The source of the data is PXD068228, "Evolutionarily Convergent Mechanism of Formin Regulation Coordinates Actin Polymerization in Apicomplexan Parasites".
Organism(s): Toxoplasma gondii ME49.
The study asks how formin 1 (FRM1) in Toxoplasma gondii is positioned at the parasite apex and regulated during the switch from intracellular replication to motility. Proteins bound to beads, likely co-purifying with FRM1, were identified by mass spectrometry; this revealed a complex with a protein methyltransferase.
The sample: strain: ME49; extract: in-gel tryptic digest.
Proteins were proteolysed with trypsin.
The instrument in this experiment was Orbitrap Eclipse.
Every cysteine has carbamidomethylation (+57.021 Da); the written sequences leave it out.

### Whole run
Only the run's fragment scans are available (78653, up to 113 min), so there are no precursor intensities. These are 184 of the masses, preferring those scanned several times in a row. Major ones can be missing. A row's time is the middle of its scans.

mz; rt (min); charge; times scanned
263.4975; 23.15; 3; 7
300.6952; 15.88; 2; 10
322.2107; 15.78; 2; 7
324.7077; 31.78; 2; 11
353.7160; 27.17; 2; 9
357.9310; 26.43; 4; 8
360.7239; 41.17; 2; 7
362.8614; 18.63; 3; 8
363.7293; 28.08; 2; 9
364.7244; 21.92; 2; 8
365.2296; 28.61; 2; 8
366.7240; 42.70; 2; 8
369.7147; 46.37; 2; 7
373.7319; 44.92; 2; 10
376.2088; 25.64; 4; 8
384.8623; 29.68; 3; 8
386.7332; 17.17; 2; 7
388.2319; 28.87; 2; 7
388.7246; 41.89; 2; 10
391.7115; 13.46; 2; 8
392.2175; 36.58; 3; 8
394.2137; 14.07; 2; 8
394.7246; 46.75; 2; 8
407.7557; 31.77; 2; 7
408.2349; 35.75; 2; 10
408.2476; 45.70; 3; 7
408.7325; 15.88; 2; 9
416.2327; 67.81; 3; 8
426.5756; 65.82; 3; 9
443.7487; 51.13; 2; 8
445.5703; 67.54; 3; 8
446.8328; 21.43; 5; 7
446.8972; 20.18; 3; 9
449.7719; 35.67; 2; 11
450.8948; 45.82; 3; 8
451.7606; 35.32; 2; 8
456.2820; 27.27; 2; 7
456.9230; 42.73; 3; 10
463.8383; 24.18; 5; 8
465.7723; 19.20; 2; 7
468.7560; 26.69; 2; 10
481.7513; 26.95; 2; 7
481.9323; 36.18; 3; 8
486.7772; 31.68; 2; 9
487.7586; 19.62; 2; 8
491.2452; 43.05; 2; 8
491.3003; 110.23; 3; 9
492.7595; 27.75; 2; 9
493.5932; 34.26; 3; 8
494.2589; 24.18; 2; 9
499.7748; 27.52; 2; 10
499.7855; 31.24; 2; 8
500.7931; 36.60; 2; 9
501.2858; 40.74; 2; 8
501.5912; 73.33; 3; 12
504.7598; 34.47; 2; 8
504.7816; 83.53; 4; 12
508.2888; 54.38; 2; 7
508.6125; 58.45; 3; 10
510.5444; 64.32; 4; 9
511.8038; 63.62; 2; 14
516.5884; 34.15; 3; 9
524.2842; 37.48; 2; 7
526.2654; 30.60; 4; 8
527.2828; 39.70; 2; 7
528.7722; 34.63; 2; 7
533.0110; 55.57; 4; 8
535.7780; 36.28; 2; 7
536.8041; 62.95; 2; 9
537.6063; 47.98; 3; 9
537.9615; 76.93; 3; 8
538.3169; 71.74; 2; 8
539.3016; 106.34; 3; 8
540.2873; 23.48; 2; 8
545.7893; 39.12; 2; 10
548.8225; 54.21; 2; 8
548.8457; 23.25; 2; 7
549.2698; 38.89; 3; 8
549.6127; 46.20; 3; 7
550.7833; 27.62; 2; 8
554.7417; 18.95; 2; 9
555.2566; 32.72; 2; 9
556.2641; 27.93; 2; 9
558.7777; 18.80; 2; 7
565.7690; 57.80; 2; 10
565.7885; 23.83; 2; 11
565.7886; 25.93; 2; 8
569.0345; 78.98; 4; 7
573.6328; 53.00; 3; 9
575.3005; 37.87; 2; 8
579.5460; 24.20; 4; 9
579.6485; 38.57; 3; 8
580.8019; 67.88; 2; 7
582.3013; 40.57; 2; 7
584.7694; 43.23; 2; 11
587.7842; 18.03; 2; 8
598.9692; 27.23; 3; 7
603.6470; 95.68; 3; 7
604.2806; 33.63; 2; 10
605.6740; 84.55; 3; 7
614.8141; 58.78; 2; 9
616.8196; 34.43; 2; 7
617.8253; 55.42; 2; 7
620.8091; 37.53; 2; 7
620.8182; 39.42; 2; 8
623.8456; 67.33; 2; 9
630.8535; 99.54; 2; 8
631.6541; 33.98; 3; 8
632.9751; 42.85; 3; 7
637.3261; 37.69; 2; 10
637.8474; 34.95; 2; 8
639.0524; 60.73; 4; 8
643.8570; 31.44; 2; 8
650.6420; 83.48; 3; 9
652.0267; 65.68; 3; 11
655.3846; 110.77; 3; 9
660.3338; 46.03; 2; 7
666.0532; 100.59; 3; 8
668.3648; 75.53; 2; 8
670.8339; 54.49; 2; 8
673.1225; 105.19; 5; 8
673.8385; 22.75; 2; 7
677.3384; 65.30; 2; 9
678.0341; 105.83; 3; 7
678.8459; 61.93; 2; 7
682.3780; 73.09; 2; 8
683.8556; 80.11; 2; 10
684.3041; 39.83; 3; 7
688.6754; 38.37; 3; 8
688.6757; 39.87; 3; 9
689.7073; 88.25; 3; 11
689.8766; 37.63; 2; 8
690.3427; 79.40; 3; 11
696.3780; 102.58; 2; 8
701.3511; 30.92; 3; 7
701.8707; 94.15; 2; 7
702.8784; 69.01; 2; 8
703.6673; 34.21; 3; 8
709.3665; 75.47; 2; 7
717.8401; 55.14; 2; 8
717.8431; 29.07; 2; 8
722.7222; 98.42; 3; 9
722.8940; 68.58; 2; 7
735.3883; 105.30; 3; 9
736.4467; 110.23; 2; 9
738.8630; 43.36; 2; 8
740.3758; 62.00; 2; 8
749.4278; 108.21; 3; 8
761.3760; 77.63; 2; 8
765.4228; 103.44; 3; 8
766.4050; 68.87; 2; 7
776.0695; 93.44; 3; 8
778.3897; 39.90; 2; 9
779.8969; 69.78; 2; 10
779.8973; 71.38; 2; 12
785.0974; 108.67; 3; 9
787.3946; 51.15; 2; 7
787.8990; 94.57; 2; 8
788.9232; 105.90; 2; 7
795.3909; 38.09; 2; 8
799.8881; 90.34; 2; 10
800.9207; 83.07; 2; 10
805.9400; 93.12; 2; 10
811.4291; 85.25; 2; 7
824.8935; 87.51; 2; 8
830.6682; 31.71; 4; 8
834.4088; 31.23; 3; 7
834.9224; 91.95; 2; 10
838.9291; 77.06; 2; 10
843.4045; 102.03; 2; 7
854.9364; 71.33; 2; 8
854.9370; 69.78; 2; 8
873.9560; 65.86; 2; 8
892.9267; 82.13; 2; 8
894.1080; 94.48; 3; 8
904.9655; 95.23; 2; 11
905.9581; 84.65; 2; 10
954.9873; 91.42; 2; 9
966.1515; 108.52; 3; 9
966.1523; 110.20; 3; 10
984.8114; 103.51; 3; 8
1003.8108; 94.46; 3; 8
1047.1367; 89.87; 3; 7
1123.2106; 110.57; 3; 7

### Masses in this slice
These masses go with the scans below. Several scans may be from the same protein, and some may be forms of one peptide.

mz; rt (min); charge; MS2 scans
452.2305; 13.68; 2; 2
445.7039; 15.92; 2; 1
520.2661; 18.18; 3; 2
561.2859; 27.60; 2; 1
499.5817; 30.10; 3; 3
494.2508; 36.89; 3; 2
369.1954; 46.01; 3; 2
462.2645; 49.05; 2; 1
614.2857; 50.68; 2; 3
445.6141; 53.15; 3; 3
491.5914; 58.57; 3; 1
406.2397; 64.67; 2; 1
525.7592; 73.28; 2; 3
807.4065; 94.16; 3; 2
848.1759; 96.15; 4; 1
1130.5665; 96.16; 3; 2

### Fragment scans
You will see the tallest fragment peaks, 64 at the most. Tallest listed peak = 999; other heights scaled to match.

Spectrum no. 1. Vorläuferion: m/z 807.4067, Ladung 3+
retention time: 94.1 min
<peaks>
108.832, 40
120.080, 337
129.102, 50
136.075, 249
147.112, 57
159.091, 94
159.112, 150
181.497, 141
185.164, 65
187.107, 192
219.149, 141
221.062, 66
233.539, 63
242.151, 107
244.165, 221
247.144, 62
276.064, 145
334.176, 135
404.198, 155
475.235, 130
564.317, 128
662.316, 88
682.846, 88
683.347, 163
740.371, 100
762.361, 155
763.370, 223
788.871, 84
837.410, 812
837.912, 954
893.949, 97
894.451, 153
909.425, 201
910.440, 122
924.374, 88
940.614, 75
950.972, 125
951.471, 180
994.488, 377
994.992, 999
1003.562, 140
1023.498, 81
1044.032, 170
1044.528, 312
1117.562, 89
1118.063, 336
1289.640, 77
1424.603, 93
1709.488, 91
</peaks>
Peak assignments: immonium F = 120.080, a2 = 159.112, b2 = 187.107, b3 = 334.176, y4 = 564.317, y5-NH3 = 662.316, y11 2+ = 682.846, y12 2+ = 740.371, y13 2+ = 788.871, y14 2+ = 837.410, y14 2+ iso1 = 837.912, y15 2+ = 893.949, y15 2+ iso1 = 894.451, y16 2+ = 950.972, y16 2+ iso1 = 951.471, y17 2+ = 994.488, y18 2+ = 1044.032, y18 2+ iso1 = 1044.528, y19 2+ = 1117.562
Peptide: SVFVSNLPPDASREELDELFR
Estimated probability: 0.99
Another precursor seems to contribute: LQQENDETYCDLFTWACPK (3+, m/z 806.68): y1 = 147.112, b2 = 242.151, y2 = 244.165, y3 = 404.198, y4 = 475.235, y6 = 762.361, y7 = 909.425

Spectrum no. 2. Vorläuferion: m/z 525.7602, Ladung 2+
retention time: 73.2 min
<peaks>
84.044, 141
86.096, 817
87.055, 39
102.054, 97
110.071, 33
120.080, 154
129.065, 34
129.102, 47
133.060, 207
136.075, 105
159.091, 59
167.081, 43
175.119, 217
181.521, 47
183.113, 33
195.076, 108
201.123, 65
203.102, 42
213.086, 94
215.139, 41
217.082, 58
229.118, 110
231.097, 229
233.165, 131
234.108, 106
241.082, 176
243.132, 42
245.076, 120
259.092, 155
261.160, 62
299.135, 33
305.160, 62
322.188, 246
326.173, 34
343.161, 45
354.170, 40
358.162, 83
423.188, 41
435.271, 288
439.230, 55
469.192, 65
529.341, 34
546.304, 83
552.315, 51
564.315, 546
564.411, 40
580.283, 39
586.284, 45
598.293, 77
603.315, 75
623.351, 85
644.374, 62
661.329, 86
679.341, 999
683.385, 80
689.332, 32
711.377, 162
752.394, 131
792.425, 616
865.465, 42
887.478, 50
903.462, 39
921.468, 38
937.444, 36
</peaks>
Peak assignments: immonium E-H2O = 84.044, immonium L/I = 86.096, a1 = 102.054, immonium F = 120.080, y1 = 175.119, internal-LD-CO = 201.123, internal-EL-CO = 215.139, internal-DE-CO = 217.082, internal-LD = 229.118, a2 = 231.097, internal-LF-CO = 233.165, b2-H2O = 241.082, internal-EL = 243.132, internal-DE = 245.076, b2 = 259.092, internal-LF = 261.160, y2-NH3 = 305.160, y2 = 322.188, b3-H2O = 354.170, internal-ELD = 358.162, y3 = 435.271, b4-H2O = 469.192, y4-H2O = 546.304, y4 = 564.315, y5-H2O = 661.329, y5 = 679.341, y6 = 792.425, y7-H2O = 903.462, y7 = 921.468
Peptide: EELDELFR
Estimated probability: 0.99
Another precursor seems to contribute: RGEGPTLIEALTYR (3+, m/z 525.95): y3 = 439.230, y4 = 552.315, b6 = 598.293, y5 = 623.351, b7 = 711.377, y6 = 752.394

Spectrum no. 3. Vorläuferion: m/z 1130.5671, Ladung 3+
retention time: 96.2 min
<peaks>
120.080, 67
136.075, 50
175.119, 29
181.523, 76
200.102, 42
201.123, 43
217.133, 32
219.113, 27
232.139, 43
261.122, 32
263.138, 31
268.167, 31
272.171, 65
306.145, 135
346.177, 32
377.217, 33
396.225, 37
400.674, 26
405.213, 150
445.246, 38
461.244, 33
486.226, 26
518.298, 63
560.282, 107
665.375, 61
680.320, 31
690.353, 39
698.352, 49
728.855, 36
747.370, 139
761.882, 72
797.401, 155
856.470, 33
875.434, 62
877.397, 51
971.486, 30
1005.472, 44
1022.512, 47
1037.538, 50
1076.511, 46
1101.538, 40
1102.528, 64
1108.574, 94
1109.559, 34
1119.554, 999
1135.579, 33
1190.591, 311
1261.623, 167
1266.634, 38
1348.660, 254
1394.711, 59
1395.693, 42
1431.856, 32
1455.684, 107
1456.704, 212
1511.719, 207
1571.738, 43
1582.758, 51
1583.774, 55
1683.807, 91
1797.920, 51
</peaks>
Peak assignments: immonium F = 120.080, immonium Y = 136.075, y1 = 175.119, internal-AQ = 200.102, internal-AF = 219.113, y2 = 232.139, b3 = 306.145, a4 = 377.217, b4 = 405.213, y5 = 461.244, b5 = 518.298, y11 2+ = 560.282, b6 = 665.375, y7 = 690.353, y8 = 747.370, b14 2+ = 761.882, b15 2+ = 797.401, y9 = 875.434, y10-NH3 = 1005.472, y10 = 1022.512, b9 = 1037.538, y11-H2O = 1101.538, y11-NH3 = 1102.528, b10 = 1108.574, y11 = 1119.554, y12 = 1190.591, y13 = 1261.623, b12 = 1266.634, y14 = 1348.660, b13 = 1394.711, b28-NH3 2+ = 1456.704, y15 = 1511.719, y16 = 1582.758, y16 iso1 = 1583.774, y17 = 1683.807
Peptide: SAFVIFKDEASAQQALTAYSAAPFQGTQSAAGR
Estimated probability: 0.99

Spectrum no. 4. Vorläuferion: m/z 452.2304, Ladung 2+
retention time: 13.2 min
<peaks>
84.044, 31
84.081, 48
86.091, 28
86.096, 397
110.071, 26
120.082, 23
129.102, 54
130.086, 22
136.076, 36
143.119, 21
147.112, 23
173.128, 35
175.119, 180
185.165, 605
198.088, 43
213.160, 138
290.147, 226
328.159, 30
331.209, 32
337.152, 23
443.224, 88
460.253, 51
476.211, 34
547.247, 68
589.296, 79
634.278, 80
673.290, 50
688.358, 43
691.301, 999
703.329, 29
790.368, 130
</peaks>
Peak assignments: immonium L/I = 86.096, y1 = 175.119, a2 = 185.165, b2 = 213.160, y2 = 290.147, y7-H2O 2+ = 337.152, precursor-H2O 2+ = 443.224, y4 = 476.211, y5 = 547.247, y6 = 634.278, y7-H2O = 673.290, y7 = 691.301, y8 = 790.368
Peptide: LVGSAADDR
Estimated probability: 0.99

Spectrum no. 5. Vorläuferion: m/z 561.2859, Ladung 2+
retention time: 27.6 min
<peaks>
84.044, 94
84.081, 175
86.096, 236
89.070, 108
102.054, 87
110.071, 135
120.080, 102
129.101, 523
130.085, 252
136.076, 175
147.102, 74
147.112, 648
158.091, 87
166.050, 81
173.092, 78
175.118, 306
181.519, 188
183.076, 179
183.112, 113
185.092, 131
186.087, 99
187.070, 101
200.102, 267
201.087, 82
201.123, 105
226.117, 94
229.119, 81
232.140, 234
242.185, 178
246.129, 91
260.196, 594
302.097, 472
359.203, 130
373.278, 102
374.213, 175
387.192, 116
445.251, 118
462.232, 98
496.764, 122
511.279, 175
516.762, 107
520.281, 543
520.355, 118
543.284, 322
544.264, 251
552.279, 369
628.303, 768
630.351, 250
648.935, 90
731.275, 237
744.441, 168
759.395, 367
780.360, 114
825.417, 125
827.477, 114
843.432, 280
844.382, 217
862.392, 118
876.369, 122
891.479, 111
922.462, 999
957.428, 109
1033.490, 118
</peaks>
Peak assignments: immonium E-H2O = 84.044, immonium K-NH3 = 84.081, immonium L/I = 86.096, a1 = 102.054, immonium H = 110.071, immonium F = 120.080, y1-H2O = 129.101, y1-NH3 = 130.085, y1 = 147.112, y2-H2O = 242.185, y2 = 260.196, y3 = 373.278, y8 2+ = 496.764, y4 = 520.355, precursor-H2O 2+ = 552.279, b6-H2O = 731.275, y6 = 744.441, y7-CH4SO = 827.477, b7-H2O = 844.382, b7 = 862.392, y7 = 891.479
Peptide: ETM[+15.9949]SHFLLK
Estimated probability: 0.99

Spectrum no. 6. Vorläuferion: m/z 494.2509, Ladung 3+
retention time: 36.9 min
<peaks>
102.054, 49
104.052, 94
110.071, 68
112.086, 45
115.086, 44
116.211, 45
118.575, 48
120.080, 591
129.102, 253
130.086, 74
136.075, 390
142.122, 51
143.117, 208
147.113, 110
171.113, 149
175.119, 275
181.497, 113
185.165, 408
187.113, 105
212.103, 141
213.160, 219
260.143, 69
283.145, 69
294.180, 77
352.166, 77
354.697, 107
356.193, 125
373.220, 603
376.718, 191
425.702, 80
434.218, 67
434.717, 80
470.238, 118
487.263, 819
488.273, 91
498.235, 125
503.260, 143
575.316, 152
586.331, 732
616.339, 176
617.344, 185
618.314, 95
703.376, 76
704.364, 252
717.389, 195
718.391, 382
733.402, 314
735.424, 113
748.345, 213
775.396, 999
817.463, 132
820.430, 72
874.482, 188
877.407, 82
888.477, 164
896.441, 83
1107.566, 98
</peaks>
Peak assignments: immonium M = 104.052, immonium R-NH3 = 112.086, immonium F = 120.080, immonium Y = 136.075, y1 = 175.119, y3 2+ = 187.113, internal-NP = 212.103, b2 = 260.143, y3-NH3 = 356.193, y3 = 373.220, y4-NH3 = 470.238, y4 = 487.263, y5 = 586.331, y6 = 733.402, b6 = 748.345, b7-H2O = 877.407, y9 = 1107.566
Peptide: MKNPNYFVNPTR
Estimated probability: 0.99

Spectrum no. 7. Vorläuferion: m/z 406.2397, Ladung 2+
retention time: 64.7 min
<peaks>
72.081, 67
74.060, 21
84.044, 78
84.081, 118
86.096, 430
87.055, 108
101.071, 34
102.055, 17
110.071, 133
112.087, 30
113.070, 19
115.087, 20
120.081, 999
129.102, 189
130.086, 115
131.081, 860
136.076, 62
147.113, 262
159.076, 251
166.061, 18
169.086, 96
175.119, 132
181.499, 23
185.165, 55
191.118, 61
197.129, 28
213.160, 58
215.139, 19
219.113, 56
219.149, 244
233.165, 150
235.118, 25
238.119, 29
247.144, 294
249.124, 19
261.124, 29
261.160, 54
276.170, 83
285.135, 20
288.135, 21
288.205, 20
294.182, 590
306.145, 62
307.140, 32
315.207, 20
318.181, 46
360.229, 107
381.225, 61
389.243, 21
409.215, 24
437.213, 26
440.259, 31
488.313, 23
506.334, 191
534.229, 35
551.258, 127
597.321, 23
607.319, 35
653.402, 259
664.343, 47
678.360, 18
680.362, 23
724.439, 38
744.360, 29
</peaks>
Peak assignments: immonium V = 72.081, immonium K-NH3 = 84.081, immonium L/I = 86.096, immonium F = 120.081, y1-H2O = 129.102, y1-NH3 = 130.086, a2 = 131.081, y1 = 147.113, b2 = 159.076, internal-VI-CO = 185.165, internal-AF-CO = 191.118, internal-VI = 213.160, internal-AF = 219.113, internal-FV-CO = 219.149, internal-IF-CO = 233.165, internal-FV = 247.144, internal-IF = 261.160, y2-H2O = 276.170, b3-H2O = 288.135, y2 = 294.182, b3 = 306.145, internal-AFV = 318.181, internal-FVI = 360.229, y4 = 506.334, y5 = 653.402, y6 = 724.439
Peptide: SAFVIFK
Estimated probability: 0.98

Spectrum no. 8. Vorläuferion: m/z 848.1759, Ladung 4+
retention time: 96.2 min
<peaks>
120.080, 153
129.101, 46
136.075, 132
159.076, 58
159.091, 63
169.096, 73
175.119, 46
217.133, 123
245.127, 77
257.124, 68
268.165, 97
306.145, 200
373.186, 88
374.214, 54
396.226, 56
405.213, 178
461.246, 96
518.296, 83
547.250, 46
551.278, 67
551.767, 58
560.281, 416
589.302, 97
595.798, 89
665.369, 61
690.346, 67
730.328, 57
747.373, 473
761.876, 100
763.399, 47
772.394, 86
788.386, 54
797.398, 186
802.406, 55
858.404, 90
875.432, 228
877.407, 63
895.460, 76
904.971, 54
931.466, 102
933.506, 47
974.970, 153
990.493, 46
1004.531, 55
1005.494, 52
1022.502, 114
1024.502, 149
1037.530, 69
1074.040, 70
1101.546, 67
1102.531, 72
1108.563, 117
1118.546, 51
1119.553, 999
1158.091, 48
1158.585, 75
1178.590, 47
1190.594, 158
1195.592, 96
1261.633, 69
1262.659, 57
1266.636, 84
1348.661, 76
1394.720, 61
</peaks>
Same neutral mass as scan 3, in a different charge state and at about the same time. Shared peaks include that scan's y8, y9, y10, y11, y11 2+, y12, y13 and y14.
Peak assignments: immonium F = 120.080, immonium Y = 136.075, b2 = 159.076, internal-AP = 169.096, y1 = 175.119, internal-PF-CO = 217.133, internal-PF = 245.127, internal-QQ = 257.124, b3 = 306.145, internal-PFQ = 373.186, y4 = 374.214, b4 = 405.213, y5 = 461.246, b5 = 518.296, y11-H2O 2+ = 551.278, y11-NH3 2+ = 551.767, y11 2+ = 560.281, y6 = 589.302, y12 2+ = 595.798, b6 = 665.369, y7 = 690.346, y8 = 747.373, b14 2+ = 761.876, b15-H2O 2+ = 788.386, b15 2+ = 797.398, y9-NH3 = 858.404, y9 = 875.432, b17-H2O 2+ = 895.460, b18-NH3 2+ = 931.466, y10 = 1022.502, b9 = 1037.530, y32 3+ = 1101.546, y11-NH3 = 1102.531, b10 = 1108.563, y11 = 1119.553, y12 = 1190.594, b11 = 1195.592, y13 = 1261.633, b12 = 1266.636, y14 = 1348.661
Peptide: SAFVIFKDEASAQQALTAYSAAPFQGTQSAAGR
Estimated probability: 0.99

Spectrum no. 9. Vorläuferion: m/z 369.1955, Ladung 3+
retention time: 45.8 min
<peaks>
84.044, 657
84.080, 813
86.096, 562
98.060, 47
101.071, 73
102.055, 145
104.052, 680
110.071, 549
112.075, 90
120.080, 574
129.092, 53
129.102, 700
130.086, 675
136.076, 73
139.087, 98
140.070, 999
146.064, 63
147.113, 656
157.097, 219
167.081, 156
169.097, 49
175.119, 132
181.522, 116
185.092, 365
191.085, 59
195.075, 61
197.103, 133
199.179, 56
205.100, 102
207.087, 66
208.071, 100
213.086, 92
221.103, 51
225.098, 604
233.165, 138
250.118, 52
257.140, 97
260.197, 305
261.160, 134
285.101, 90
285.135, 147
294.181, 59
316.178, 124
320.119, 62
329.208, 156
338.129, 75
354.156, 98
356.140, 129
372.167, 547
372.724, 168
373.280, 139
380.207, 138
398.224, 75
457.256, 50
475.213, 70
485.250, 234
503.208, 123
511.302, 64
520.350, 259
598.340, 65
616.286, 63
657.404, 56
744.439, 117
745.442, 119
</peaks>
Compared with scan 5, the neutral mass is about 15.99 Da lighter. The peaks in common include that scan's y1, y2, y3, y4 and y6.
Peak assignments: immonium E-H2O = 84.044, immonium K-NH3 = 84.080, immonium L/I = 86.096, a1 = 102.055, immonium M = 104.052, immonium H = 110.071, immonium F = 120.080, y1-H2O = 129.102, y1-NH3 = 130.086, y1 = 147.113, b2-H2O = 213.086, y2 = 260.197, y5 2+ = 329.208, internal-MSH-H2O = 338.129, internal-SHF-H2O = 354.156, internal-MSH = 356.140, internal-SHF = 372.167, y6 2+ = 372.724, y3 = 373.280, internal-SHFL = 485.250, internal-MSHF = 503.208, internal-HFLL = 511.302, y4 = 520.350, y5 = 657.404, y6 = 744.439
Peptide: ETMSHFLLK
Estimated probability: 0.99

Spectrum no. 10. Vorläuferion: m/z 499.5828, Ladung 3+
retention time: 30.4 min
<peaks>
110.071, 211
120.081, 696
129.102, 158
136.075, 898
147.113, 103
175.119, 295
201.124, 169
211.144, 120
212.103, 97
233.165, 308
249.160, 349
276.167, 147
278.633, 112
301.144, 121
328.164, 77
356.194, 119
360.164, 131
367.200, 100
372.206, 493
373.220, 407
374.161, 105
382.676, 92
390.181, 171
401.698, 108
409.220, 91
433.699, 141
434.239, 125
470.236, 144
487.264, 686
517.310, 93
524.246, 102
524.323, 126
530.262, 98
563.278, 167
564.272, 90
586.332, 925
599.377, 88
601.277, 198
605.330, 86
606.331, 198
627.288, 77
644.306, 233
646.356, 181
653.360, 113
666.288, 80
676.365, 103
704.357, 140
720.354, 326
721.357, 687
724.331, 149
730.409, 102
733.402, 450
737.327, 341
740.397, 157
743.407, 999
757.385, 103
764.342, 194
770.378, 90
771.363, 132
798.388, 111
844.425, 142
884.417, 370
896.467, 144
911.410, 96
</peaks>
Against scan 6, this peptide measures about 16.00 Da heavier. The peaks in common include scan 6's y1, y3, y4, y5 and y6. Shifted by that mass: that scan's b6 to 764.342.
Peak assignments: immonium F = 120.081, immonium Y = 136.075, y1 = 175.119, internal-NP = 212.103, y2 = 276.167, b5 2+ = 301.144, y3-NH3 = 356.194, y6 2+ = 367.200, y3 = 373.220, b6-NH3 2+ = 374.161, b6 2+ = 382.676, b3 = 390.181, y4-NH3 = 470.236, y4 = 487.264, y5 = 586.332, b5 = 601.277, y6 = 733.402, b6 = 764.342, y7 = 896.467, b7 = 911.410
Peptide: M[+15.9949]KNPNYFVNPTR
Estimated probability: 0.99

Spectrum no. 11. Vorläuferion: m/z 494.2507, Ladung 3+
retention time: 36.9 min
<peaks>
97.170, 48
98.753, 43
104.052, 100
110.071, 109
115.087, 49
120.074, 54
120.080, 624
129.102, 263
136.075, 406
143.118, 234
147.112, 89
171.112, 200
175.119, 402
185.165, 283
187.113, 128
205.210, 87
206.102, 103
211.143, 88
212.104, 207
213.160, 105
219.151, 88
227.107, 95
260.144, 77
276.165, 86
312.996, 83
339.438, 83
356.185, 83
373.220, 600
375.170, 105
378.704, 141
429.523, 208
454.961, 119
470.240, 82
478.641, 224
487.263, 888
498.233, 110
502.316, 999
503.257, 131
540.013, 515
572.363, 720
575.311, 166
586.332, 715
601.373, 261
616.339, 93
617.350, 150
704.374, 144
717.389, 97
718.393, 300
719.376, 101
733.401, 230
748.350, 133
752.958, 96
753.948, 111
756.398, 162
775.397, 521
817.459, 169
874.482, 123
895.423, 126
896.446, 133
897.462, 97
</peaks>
Same precursor as scan 6 and at about the same time. The peaks in common include that scan's b2, b6, y1, y3, y3 2+, y4, y5 and y6.
Peak assignments: immonium M = 104.052, immonium F = 120.080, immonium Y = 136.075, y1 = 175.119, y3 2+ = 187.113, b2 = 260.144, y2 = 276.165, y3 = 373.220, internal-PNY = 375.170, y4-NH3 = 470.240, y4 = 487.263, y5 = 586.332, y6 = 733.401, b6 = 748.350, b7 = 895.423
Peptide: MKNPNYFVNPTR
Estimated probability: 0.99

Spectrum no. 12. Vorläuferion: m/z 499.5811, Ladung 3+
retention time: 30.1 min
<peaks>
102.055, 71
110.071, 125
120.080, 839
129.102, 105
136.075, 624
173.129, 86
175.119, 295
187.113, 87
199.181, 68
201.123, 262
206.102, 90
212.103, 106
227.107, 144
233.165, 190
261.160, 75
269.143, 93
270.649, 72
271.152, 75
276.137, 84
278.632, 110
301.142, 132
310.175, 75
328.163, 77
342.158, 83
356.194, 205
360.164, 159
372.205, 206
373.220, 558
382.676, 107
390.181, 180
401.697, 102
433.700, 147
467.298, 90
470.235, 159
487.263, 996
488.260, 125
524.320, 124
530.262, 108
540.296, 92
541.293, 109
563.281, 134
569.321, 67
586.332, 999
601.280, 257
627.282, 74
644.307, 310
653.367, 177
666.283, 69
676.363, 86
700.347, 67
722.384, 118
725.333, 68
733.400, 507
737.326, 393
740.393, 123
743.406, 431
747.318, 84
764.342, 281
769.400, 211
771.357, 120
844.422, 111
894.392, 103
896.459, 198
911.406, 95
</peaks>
The same precursor as scan 10 and at about the same time. Shared peaks include that scan's b6 2+, b7, y1, y3, y4, y5, y6 and y7.
Peak assignments: immonium F = 120.080, immonium Y = 136.075, y1 = 175.119, y3 2+ = 187.113, internal-NP = 212.103, b2 = 276.137, b5 2+ = 301.142, y3-NH3 = 356.194, y3 = 373.220, b6 2+ = 382.676, b3 = 390.181, y4-NH3 = 470.235, y4 = 487.263, y5 = 586.332, b5 = 601.280, b6-CH4SO = 700.347, y6 = 733.400, b6-NH3 = 747.318, b6 = 764.342, b7-NH3 = 894.392, y7 = 896.459, b7 = 911.406
Peptide: M[+15.9949]KNPNYFVNPTR
Estimated probability: 0.99

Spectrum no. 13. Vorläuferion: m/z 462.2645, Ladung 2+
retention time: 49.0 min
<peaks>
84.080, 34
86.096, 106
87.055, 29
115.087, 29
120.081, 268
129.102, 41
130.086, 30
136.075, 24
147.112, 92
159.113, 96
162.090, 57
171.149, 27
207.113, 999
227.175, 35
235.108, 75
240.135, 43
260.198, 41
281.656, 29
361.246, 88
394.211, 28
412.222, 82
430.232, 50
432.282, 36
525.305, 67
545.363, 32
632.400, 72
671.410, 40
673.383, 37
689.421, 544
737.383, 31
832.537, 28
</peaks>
Peak assignments: immonium K-NH3 = 84.080, immonium L/I = 86.096, immonium F = 120.081, y1-H2O = 129.102, y1-NH3 = 130.086, y1 = 147.112, a2 = 207.113, b2 = 235.108, y2 = 260.198, y3 = 361.246, y4 = 432.282, y5 = 545.363, y6 = 632.400, y7-H2O = 671.410, y7 = 689.421
Peptide: SFGSLATIK
Estimated probability: 0.99

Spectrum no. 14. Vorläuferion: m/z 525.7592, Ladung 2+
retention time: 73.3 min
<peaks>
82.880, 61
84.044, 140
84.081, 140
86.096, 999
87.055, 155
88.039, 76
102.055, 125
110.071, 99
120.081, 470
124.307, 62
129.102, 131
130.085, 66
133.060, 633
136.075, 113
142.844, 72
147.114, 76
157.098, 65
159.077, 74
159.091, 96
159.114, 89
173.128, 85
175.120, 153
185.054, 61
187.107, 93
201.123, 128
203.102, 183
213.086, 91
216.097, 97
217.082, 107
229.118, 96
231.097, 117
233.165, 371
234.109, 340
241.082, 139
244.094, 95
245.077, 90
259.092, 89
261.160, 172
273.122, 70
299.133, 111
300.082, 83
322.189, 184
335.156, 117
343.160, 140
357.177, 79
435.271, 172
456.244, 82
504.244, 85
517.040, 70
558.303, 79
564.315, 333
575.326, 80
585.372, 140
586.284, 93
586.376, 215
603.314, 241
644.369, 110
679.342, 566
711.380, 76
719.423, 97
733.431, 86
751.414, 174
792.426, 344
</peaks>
The same precursor as scan 2 and at about the same time. Shared peaks include that scan's b2, y1, y2, y3, y4, y5 and y6.
Peak assignments: immonium E-H2O = 84.044, immonium L/I = 86.096, immonium D = 88.039, a1 = 102.055, immonium F = 120.081, y1 = 175.120, a2 = 231.097, b2-H2O = 241.082, b2 = 259.092, y2 = 322.189, y3 = 435.271, y4 = 564.315, y5 = 679.342, y6 = 792.426
Peptide: EELDELFR
Estimated probability: 0.99

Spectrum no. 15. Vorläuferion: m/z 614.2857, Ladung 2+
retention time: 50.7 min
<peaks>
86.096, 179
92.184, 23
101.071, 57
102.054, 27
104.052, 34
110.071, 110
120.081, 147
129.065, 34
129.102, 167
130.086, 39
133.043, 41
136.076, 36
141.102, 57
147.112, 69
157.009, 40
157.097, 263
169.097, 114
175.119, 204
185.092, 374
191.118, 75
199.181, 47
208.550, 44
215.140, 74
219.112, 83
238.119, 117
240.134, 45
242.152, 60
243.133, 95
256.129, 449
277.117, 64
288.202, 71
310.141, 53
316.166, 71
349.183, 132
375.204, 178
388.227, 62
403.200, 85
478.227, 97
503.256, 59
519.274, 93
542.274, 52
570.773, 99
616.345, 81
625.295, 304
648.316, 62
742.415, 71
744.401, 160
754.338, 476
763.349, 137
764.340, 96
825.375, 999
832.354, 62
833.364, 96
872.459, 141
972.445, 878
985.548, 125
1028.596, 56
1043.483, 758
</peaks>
Peak assignments: immonium E = 102.054, immonium F = 120.081, internal-PA-CO = 141.102, a2 = 157.097, internal-PA = 169.097, y1 = 175.119, b2 = 185.092, internal-AF-CO = 191.118, internal-AF = 219.112, b3-H2O = 238.119, b3 = 256.129, internal-EF = 277.117, internal-PAF = 316.166, y3 = 349.183, a4 = 375.204, b4 = 403.200, y4 = 478.227, y10 2+ = 570.773, y5 = 625.295, y6 = 754.338, y7 = 825.375, y8 = 972.445, y9 = 1043.483
Peptide: SPAFAEFESSR
Estimated probability: 0.99

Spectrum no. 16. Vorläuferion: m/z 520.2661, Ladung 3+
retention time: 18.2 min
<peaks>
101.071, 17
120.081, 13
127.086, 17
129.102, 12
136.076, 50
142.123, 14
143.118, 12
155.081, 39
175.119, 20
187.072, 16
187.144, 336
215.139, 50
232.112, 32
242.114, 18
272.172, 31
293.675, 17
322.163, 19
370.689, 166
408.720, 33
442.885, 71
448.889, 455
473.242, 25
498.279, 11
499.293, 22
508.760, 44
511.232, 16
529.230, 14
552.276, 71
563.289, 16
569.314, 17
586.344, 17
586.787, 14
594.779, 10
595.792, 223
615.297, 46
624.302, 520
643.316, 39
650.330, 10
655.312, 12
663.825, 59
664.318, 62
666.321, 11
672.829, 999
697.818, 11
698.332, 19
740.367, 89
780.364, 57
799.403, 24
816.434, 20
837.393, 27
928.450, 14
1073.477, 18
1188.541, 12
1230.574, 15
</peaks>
Peak assignments: internal-PG-CO = 127.086, internal-PG = 155.081, y1 = 175.119, a2 = 187.144, b2 = 215.139, internal-PGS = 242.114, y2 = 272.172, y5 2+ = 293.675, y7 2+ = 408.720, y13 3+ = 448.889, y8 2+ = 473.242, y4-NH3 = 498.279, y9 2+ = 508.760, y10 2+ = 552.276, y5-NH3 = 569.314, y5 = 586.344, y11-H2O 2+ = 586.787, y11 2+ = 595.792, y12-H2O 2+ = 615.297, y12 2+ = 624.302, y13-H2O 2+ = 663.825, y13-NH3 2+ = 664.318, y13 2+ = 672.829, y7-NH3 = 799.403, y7 = 816.434, y8-NH3 = 928.450, y12-NH3 = 1230.574
Peptide: TIPGSSAETEASRPR
Estimated probability: 0.99

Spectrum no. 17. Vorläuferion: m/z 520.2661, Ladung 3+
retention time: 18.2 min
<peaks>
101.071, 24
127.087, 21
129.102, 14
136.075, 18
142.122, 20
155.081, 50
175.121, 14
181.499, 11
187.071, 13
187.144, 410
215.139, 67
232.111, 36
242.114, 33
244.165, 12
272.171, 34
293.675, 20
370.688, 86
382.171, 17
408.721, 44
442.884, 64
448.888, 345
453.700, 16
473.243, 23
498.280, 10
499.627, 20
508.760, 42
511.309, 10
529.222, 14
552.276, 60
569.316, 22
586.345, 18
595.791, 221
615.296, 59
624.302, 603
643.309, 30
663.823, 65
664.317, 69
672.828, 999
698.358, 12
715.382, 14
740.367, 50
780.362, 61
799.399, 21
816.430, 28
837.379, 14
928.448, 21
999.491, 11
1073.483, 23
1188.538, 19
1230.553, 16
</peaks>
The same precursor as scan 16 and at about the same time. Shared peaks include scan 16's y7 2+, y8 2+, y9 2+, y10 2+, y11 2+, y12 2+, y13 2+ and y13 3+.
Peak assignments: internal-PG-CO = 127.087, internal-PG = 155.081, y1 = 175.121, a2 = 187.144, b2 = 215.139, internal-PGS = 242.114, y2 = 272.171, y5 2+ = 293.675, y7 2+ = 408.721, y13 3+ = 448.888, y8 2+ = 473.243, y4-NH3 = 498.280, y9 2+ = 508.760, internal-PGSSAE = 529.222, y10 2+ = 552.276, y5-NH3 = 569.316, y5 = 586.345, y11 2+ = 595.791, y12-H2O 2+ = 615.296, y12 2+ = 624.302, y13-H2O 2+ = 663.823, y13-NH3 2+ = 664.317, y13 2+ = 672.828, y6-NH3 = 698.358, y6 = 715.382, y7-NH3 = 799.399, y7 = 816.430, y8-NH3 = 928.448, y9-NH3 = 999.491
Peptide: TIPGSSAETEASRPR
Estimated probability: 0.99

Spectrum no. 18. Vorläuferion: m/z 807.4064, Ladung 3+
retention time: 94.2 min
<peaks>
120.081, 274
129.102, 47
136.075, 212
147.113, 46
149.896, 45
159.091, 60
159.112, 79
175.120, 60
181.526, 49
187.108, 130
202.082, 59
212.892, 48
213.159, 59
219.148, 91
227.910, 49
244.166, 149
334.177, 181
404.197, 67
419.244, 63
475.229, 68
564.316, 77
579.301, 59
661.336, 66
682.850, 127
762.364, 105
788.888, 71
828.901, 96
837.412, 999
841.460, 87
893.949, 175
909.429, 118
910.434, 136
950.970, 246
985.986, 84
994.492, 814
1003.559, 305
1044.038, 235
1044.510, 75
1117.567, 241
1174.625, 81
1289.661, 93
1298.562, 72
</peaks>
Same precursor as scan 1 and at about the same time. The peaks in common include that scan's y11 2+, y13 2+, y14 2+, y15 2+, y16 2+, y17 2+, y18 2+ and y19 2+.
Peak assignments: immonium F = 120.081, a2 = 159.112, y1 = 175.120, b2 = 187.108, internal-SN = 202.082, b3 = 334.177, y4 = 564.316, y5-H2O = 661.336, y11 2+ = 682.850, y13 2+ = 788.888, y14-NH3 2+ = 828.901, y14 2+ = 837.412, y15 2+ = 893.949, y16 2+ = 950.970, y17-NH3 2+ = 985.986, y17 2+ = 994.492, y18 2+ = 1044.038, y19 2+ = 1117.567
Peptide: SVFVSNLPPDASREELDELFR
Estimated probability: 0.99

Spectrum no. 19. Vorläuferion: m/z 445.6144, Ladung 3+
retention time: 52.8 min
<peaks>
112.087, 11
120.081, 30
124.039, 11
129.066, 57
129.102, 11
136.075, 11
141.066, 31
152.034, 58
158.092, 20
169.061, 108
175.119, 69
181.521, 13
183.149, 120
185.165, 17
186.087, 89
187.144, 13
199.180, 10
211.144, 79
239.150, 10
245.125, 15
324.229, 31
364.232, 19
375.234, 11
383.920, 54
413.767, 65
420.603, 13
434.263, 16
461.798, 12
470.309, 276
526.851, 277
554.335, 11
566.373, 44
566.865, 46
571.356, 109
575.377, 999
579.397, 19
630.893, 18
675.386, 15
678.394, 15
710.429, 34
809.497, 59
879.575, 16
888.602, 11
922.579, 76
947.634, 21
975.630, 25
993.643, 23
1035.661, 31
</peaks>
Peak assignments: immonium R-NH3 = 112.087, a2 = 158.092, b2-NH3 = 169.061, y1 = 175.119, internal-PL-CO = 183.149, b2 = 186.087, internal-PL = 211.144, y2-NH3 = 245.125, internal-PLL = 324.229, y6 2+ = 364.232, y3 = 375.234, y10 3+ = 383.920, y7 2+ = 413.767, y8-NH3 2+ = 461.798, y8 2+ = 470.309, y9 2+ = 526.851, y5-NH3 = 554.335, y10-H2O 2+ = 566.373, y10-NH3 2+ = 566.865, y5 = 571.356, y10 2+ = 575.377, internal-PLLVR = 579.397, y11-NH3 2+ = 630.893, y6-NH3 = 710.429, y7-NH3 = 809.497, y8-NH3 = 922.579, y9-NH3 = 1035.661
Peptide: GQPLLVRPVLSR
Estimated probability: 0.99

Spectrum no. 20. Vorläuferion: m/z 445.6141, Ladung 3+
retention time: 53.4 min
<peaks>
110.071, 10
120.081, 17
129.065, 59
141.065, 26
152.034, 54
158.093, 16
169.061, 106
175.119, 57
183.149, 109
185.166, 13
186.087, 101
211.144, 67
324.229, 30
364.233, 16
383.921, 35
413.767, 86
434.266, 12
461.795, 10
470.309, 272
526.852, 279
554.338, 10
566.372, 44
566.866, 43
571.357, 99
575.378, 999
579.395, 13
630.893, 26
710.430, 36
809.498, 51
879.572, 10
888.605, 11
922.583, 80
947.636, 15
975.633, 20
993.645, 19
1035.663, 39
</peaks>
The same precursor as scan 19. The peaks in common include that scan's y1, y5, y6 2+, y7 2+, y8 2+, y9 2+, y10 2+ and y10 3+.
Peak assignments: a2 = 158.093, b2-NH3 = 169.061, y1 = 175.119, internal-PL-CO = 183.149, b2 = 186.087, internal-PL = 211.144, internal-PLL = 324.229, y6 2+ = 364.233, y10 3+ = 383.921, y7 2+ = 413.767, y8-NH3 2+ = 461.795, y8 2+ = 470.309, y9 2+ = 526.852, y10-H2O 2+ = 566.372, y10-NH3 2+ = 566.866, y5 = 571.357, y10 2+ = 575.378, internal-PLLVR = 579.395, y11-NH3 2+ = 630.893, y6-NH3 = 710.430, y7-NH3 = 809.498, y8-NH3 = 922.583, y9-NH3 = 1035.663
Peptide: GQPLLVRPVLSR
Estimated probability: 0.99

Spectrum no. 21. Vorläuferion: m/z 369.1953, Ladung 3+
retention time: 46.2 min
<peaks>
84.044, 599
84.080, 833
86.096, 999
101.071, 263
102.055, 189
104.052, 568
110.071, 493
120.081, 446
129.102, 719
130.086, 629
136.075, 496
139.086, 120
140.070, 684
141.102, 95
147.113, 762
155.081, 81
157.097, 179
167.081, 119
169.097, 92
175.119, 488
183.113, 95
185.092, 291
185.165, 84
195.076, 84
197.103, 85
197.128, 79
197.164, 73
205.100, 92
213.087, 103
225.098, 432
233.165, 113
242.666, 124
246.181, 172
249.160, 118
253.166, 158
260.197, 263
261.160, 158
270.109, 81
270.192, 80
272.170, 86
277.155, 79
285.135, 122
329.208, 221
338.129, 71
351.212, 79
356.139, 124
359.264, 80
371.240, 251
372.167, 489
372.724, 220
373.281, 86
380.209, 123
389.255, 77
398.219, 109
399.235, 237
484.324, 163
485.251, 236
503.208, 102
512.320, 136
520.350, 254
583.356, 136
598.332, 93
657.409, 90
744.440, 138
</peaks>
The same precursor as scan 9 and at about the same time. Recurring here: that scan's y1, y2, y3, y4, y5, y5 2+, y6 and y6 2+.
Peak assignments: immonium E-H2O = 84.044, immonium K-NH3 = 84.080, immonium L/I = 86.096, a1 = 102.055, immonium M = 104.052, immonium H = 110.071, immonium F = 120.081, y1-H2O = 129.102, y1-NH3 = 130.086, y1 = 147.113, b2-H2O = 213.087, y2 = 260.197, y5 2+ = 329.208, internal-MSH-H2O = 338.129, internal-MSH = 356.139, internal-SHF = 372.167, y6 2+ = 372.724, y3 = 373.281, internal-HFL = 398.219, internal-SHFL = 485.251, internal-MSHF = 503.208, y4 = 520.350, y5 = 657.409, y6 = 744.440
Peptide: ETMSHFLLK
Estimated probability: 0.99
Another precursor seems to contribute: LREIAYLVK (3+, m/z 368.90): y2 = 246.181, b2 = 270.192, y3 = 359.264, b3 = 399.235, b4 = 512.320, b5 = 583.356

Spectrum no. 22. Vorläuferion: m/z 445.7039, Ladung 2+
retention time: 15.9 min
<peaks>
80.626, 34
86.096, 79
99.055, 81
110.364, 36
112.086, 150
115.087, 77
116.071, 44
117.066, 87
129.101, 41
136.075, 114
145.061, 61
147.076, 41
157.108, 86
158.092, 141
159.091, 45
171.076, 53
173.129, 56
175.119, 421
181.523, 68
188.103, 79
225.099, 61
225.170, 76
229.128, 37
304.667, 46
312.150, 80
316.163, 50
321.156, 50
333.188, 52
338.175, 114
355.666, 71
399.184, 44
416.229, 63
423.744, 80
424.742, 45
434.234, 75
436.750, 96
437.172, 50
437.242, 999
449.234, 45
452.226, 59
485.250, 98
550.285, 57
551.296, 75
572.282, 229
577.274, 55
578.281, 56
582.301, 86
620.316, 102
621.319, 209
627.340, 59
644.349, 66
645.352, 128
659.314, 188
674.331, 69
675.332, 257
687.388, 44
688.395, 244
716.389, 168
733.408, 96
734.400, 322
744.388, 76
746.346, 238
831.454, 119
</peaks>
Peak assignments: immonium R-NH3 = 112.086, a2 = 117.066, immonium Y = 136.075, b2 = 145.061, y1-H2O = 157.108, y1-NH3 = 158.092, y1 = 175.119, y2-NH3 = 321.156, y3 = 485.250, y4 = 572.282, y5 = 659.314, y6 = 746.346
Peptide: GSSSSFYR
Estimated probability: 0.99

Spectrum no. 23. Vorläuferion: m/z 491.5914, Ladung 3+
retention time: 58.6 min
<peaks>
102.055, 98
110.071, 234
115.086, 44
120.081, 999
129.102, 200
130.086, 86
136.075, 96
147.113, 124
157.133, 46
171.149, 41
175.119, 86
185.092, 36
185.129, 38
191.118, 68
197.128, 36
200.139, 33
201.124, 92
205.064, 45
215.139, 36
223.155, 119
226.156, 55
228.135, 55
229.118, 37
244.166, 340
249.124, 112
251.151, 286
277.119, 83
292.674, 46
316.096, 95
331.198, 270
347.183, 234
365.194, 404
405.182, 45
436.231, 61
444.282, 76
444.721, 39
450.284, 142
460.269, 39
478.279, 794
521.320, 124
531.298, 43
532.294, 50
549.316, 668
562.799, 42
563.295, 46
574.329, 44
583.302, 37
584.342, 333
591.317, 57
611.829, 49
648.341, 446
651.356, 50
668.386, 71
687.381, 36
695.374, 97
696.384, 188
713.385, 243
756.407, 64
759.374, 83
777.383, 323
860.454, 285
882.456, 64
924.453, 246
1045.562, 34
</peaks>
Peak assignments: immonium E = 102.055, immonium H = 110.071, immonium F = 120.081, y1-H2O = 129.102, y1-NH3 = 130.086, y1 = 147.113, internal-LA-CO = 157.133, internal-SP = 185.092, internal-LA = 185.129, internal-LN-CO = 200.139, internal-IS = 201.124, internal-GM[+15.9949] = 205.064, a2 = 223.155, y2-H2O = 226.156, internal-LN = 228.135, y2 = 244.166, internal-FE-CO = 249.124, b2 = 251.151, internal-FE = 277.119, y3 = 331.198, b3-H2O = 347.183, b3 = 365.194, internal-GM[+15.9949]IS = 405.182, y4 = 444.282, a4 = 450.284, b4-H2O = 460.269, b4 = 478.279, a5 = 521.320, b5-NH3 = 532.294, b5 = 549.316, y6-CH4SO = 584.342, y5 = 591.317, y6 = 648.341, a6 = 668.386, b6 = 696.384, y7-CH4SO = 713.385, y7-H2O = 759.374, y7 = 777.383, y8-CH4SO = 860.454, b8 = 882.456, y8 = 924.453
Peptide: HLNLAFEGM[+15.9949]ISPK
Estimated probability: 0.99

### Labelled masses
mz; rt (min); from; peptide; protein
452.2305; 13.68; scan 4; LVGSAADDR; RNA recognition motif-containing protein (S8G8S2)
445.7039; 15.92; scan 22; GSSSSFYR; RNA recognition motif-containing protein (S8G8S2)
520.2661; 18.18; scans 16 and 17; TIPGSSAETEASRPR; RNA recognition motif-containing protein (S8G8S2)
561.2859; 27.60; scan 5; ETM[+15.9949]SHFLLK; RNA recognition motif-containing protein (S8G8S2)
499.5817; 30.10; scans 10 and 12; M[+15.9949]KNPNYFVNPTR; RNA recognition motif-containing protein (S8G8S2)
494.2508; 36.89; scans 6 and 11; MKNPNYFVNPTR; RNA recognition motif-containing protein (S8G8S2)
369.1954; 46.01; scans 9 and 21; ETMSHFLLK; RNA recognition motif-containing protein (S8G8S2)
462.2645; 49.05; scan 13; SFGSLATIK; RNA recognition motif-containing protein (S8G8S2)
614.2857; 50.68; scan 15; SPAFAEFESSR; RNA recognition motif-containing protein (S8G8S2)
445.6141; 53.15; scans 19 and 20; GQPLLVRPVLSR; RNA recognition motif-containing protein (S8G8S2)
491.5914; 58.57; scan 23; HLNLAFEGM[+15.9949]ISPK; RNA recognition motif-containing protein (S8G8S2)
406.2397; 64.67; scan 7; SAFVIFK; RNA recognition motif-containing protein (S8G8S2)
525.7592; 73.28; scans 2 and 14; EELDELFR; RNA recognition motif-containing protein (S8G8S2)
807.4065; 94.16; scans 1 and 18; SVFVSNLPPDASREELDELFR; RNA recognition motif-containing protein (S8G8S2)
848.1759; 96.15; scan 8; SAFVIFKDEASAQQALTAYSAAPFQGTQSAAGR; RNA recognition motif-containing protein (S8G8S2)
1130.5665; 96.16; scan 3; SAFVIFKDEASAQQALTAYSAAPFQGTQSAAGR; RNA recognition motif-containing protein (S8G8S2)

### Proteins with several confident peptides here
- Scans 1, 2, 3, 4, 5, 6, 7, 8, 9, 10, 11, 12, 13, 14, 15, 16, 17, 18, 19, 20, 21, 22 and 23: 13 peptides of RNA recognition motif-containing protein (TGME49_218600, S8G8S2). These scans cover residues 95-117, 157-195, 205-237, 293-304, 327-339, 365-376 and 393-412 of its 752 residues.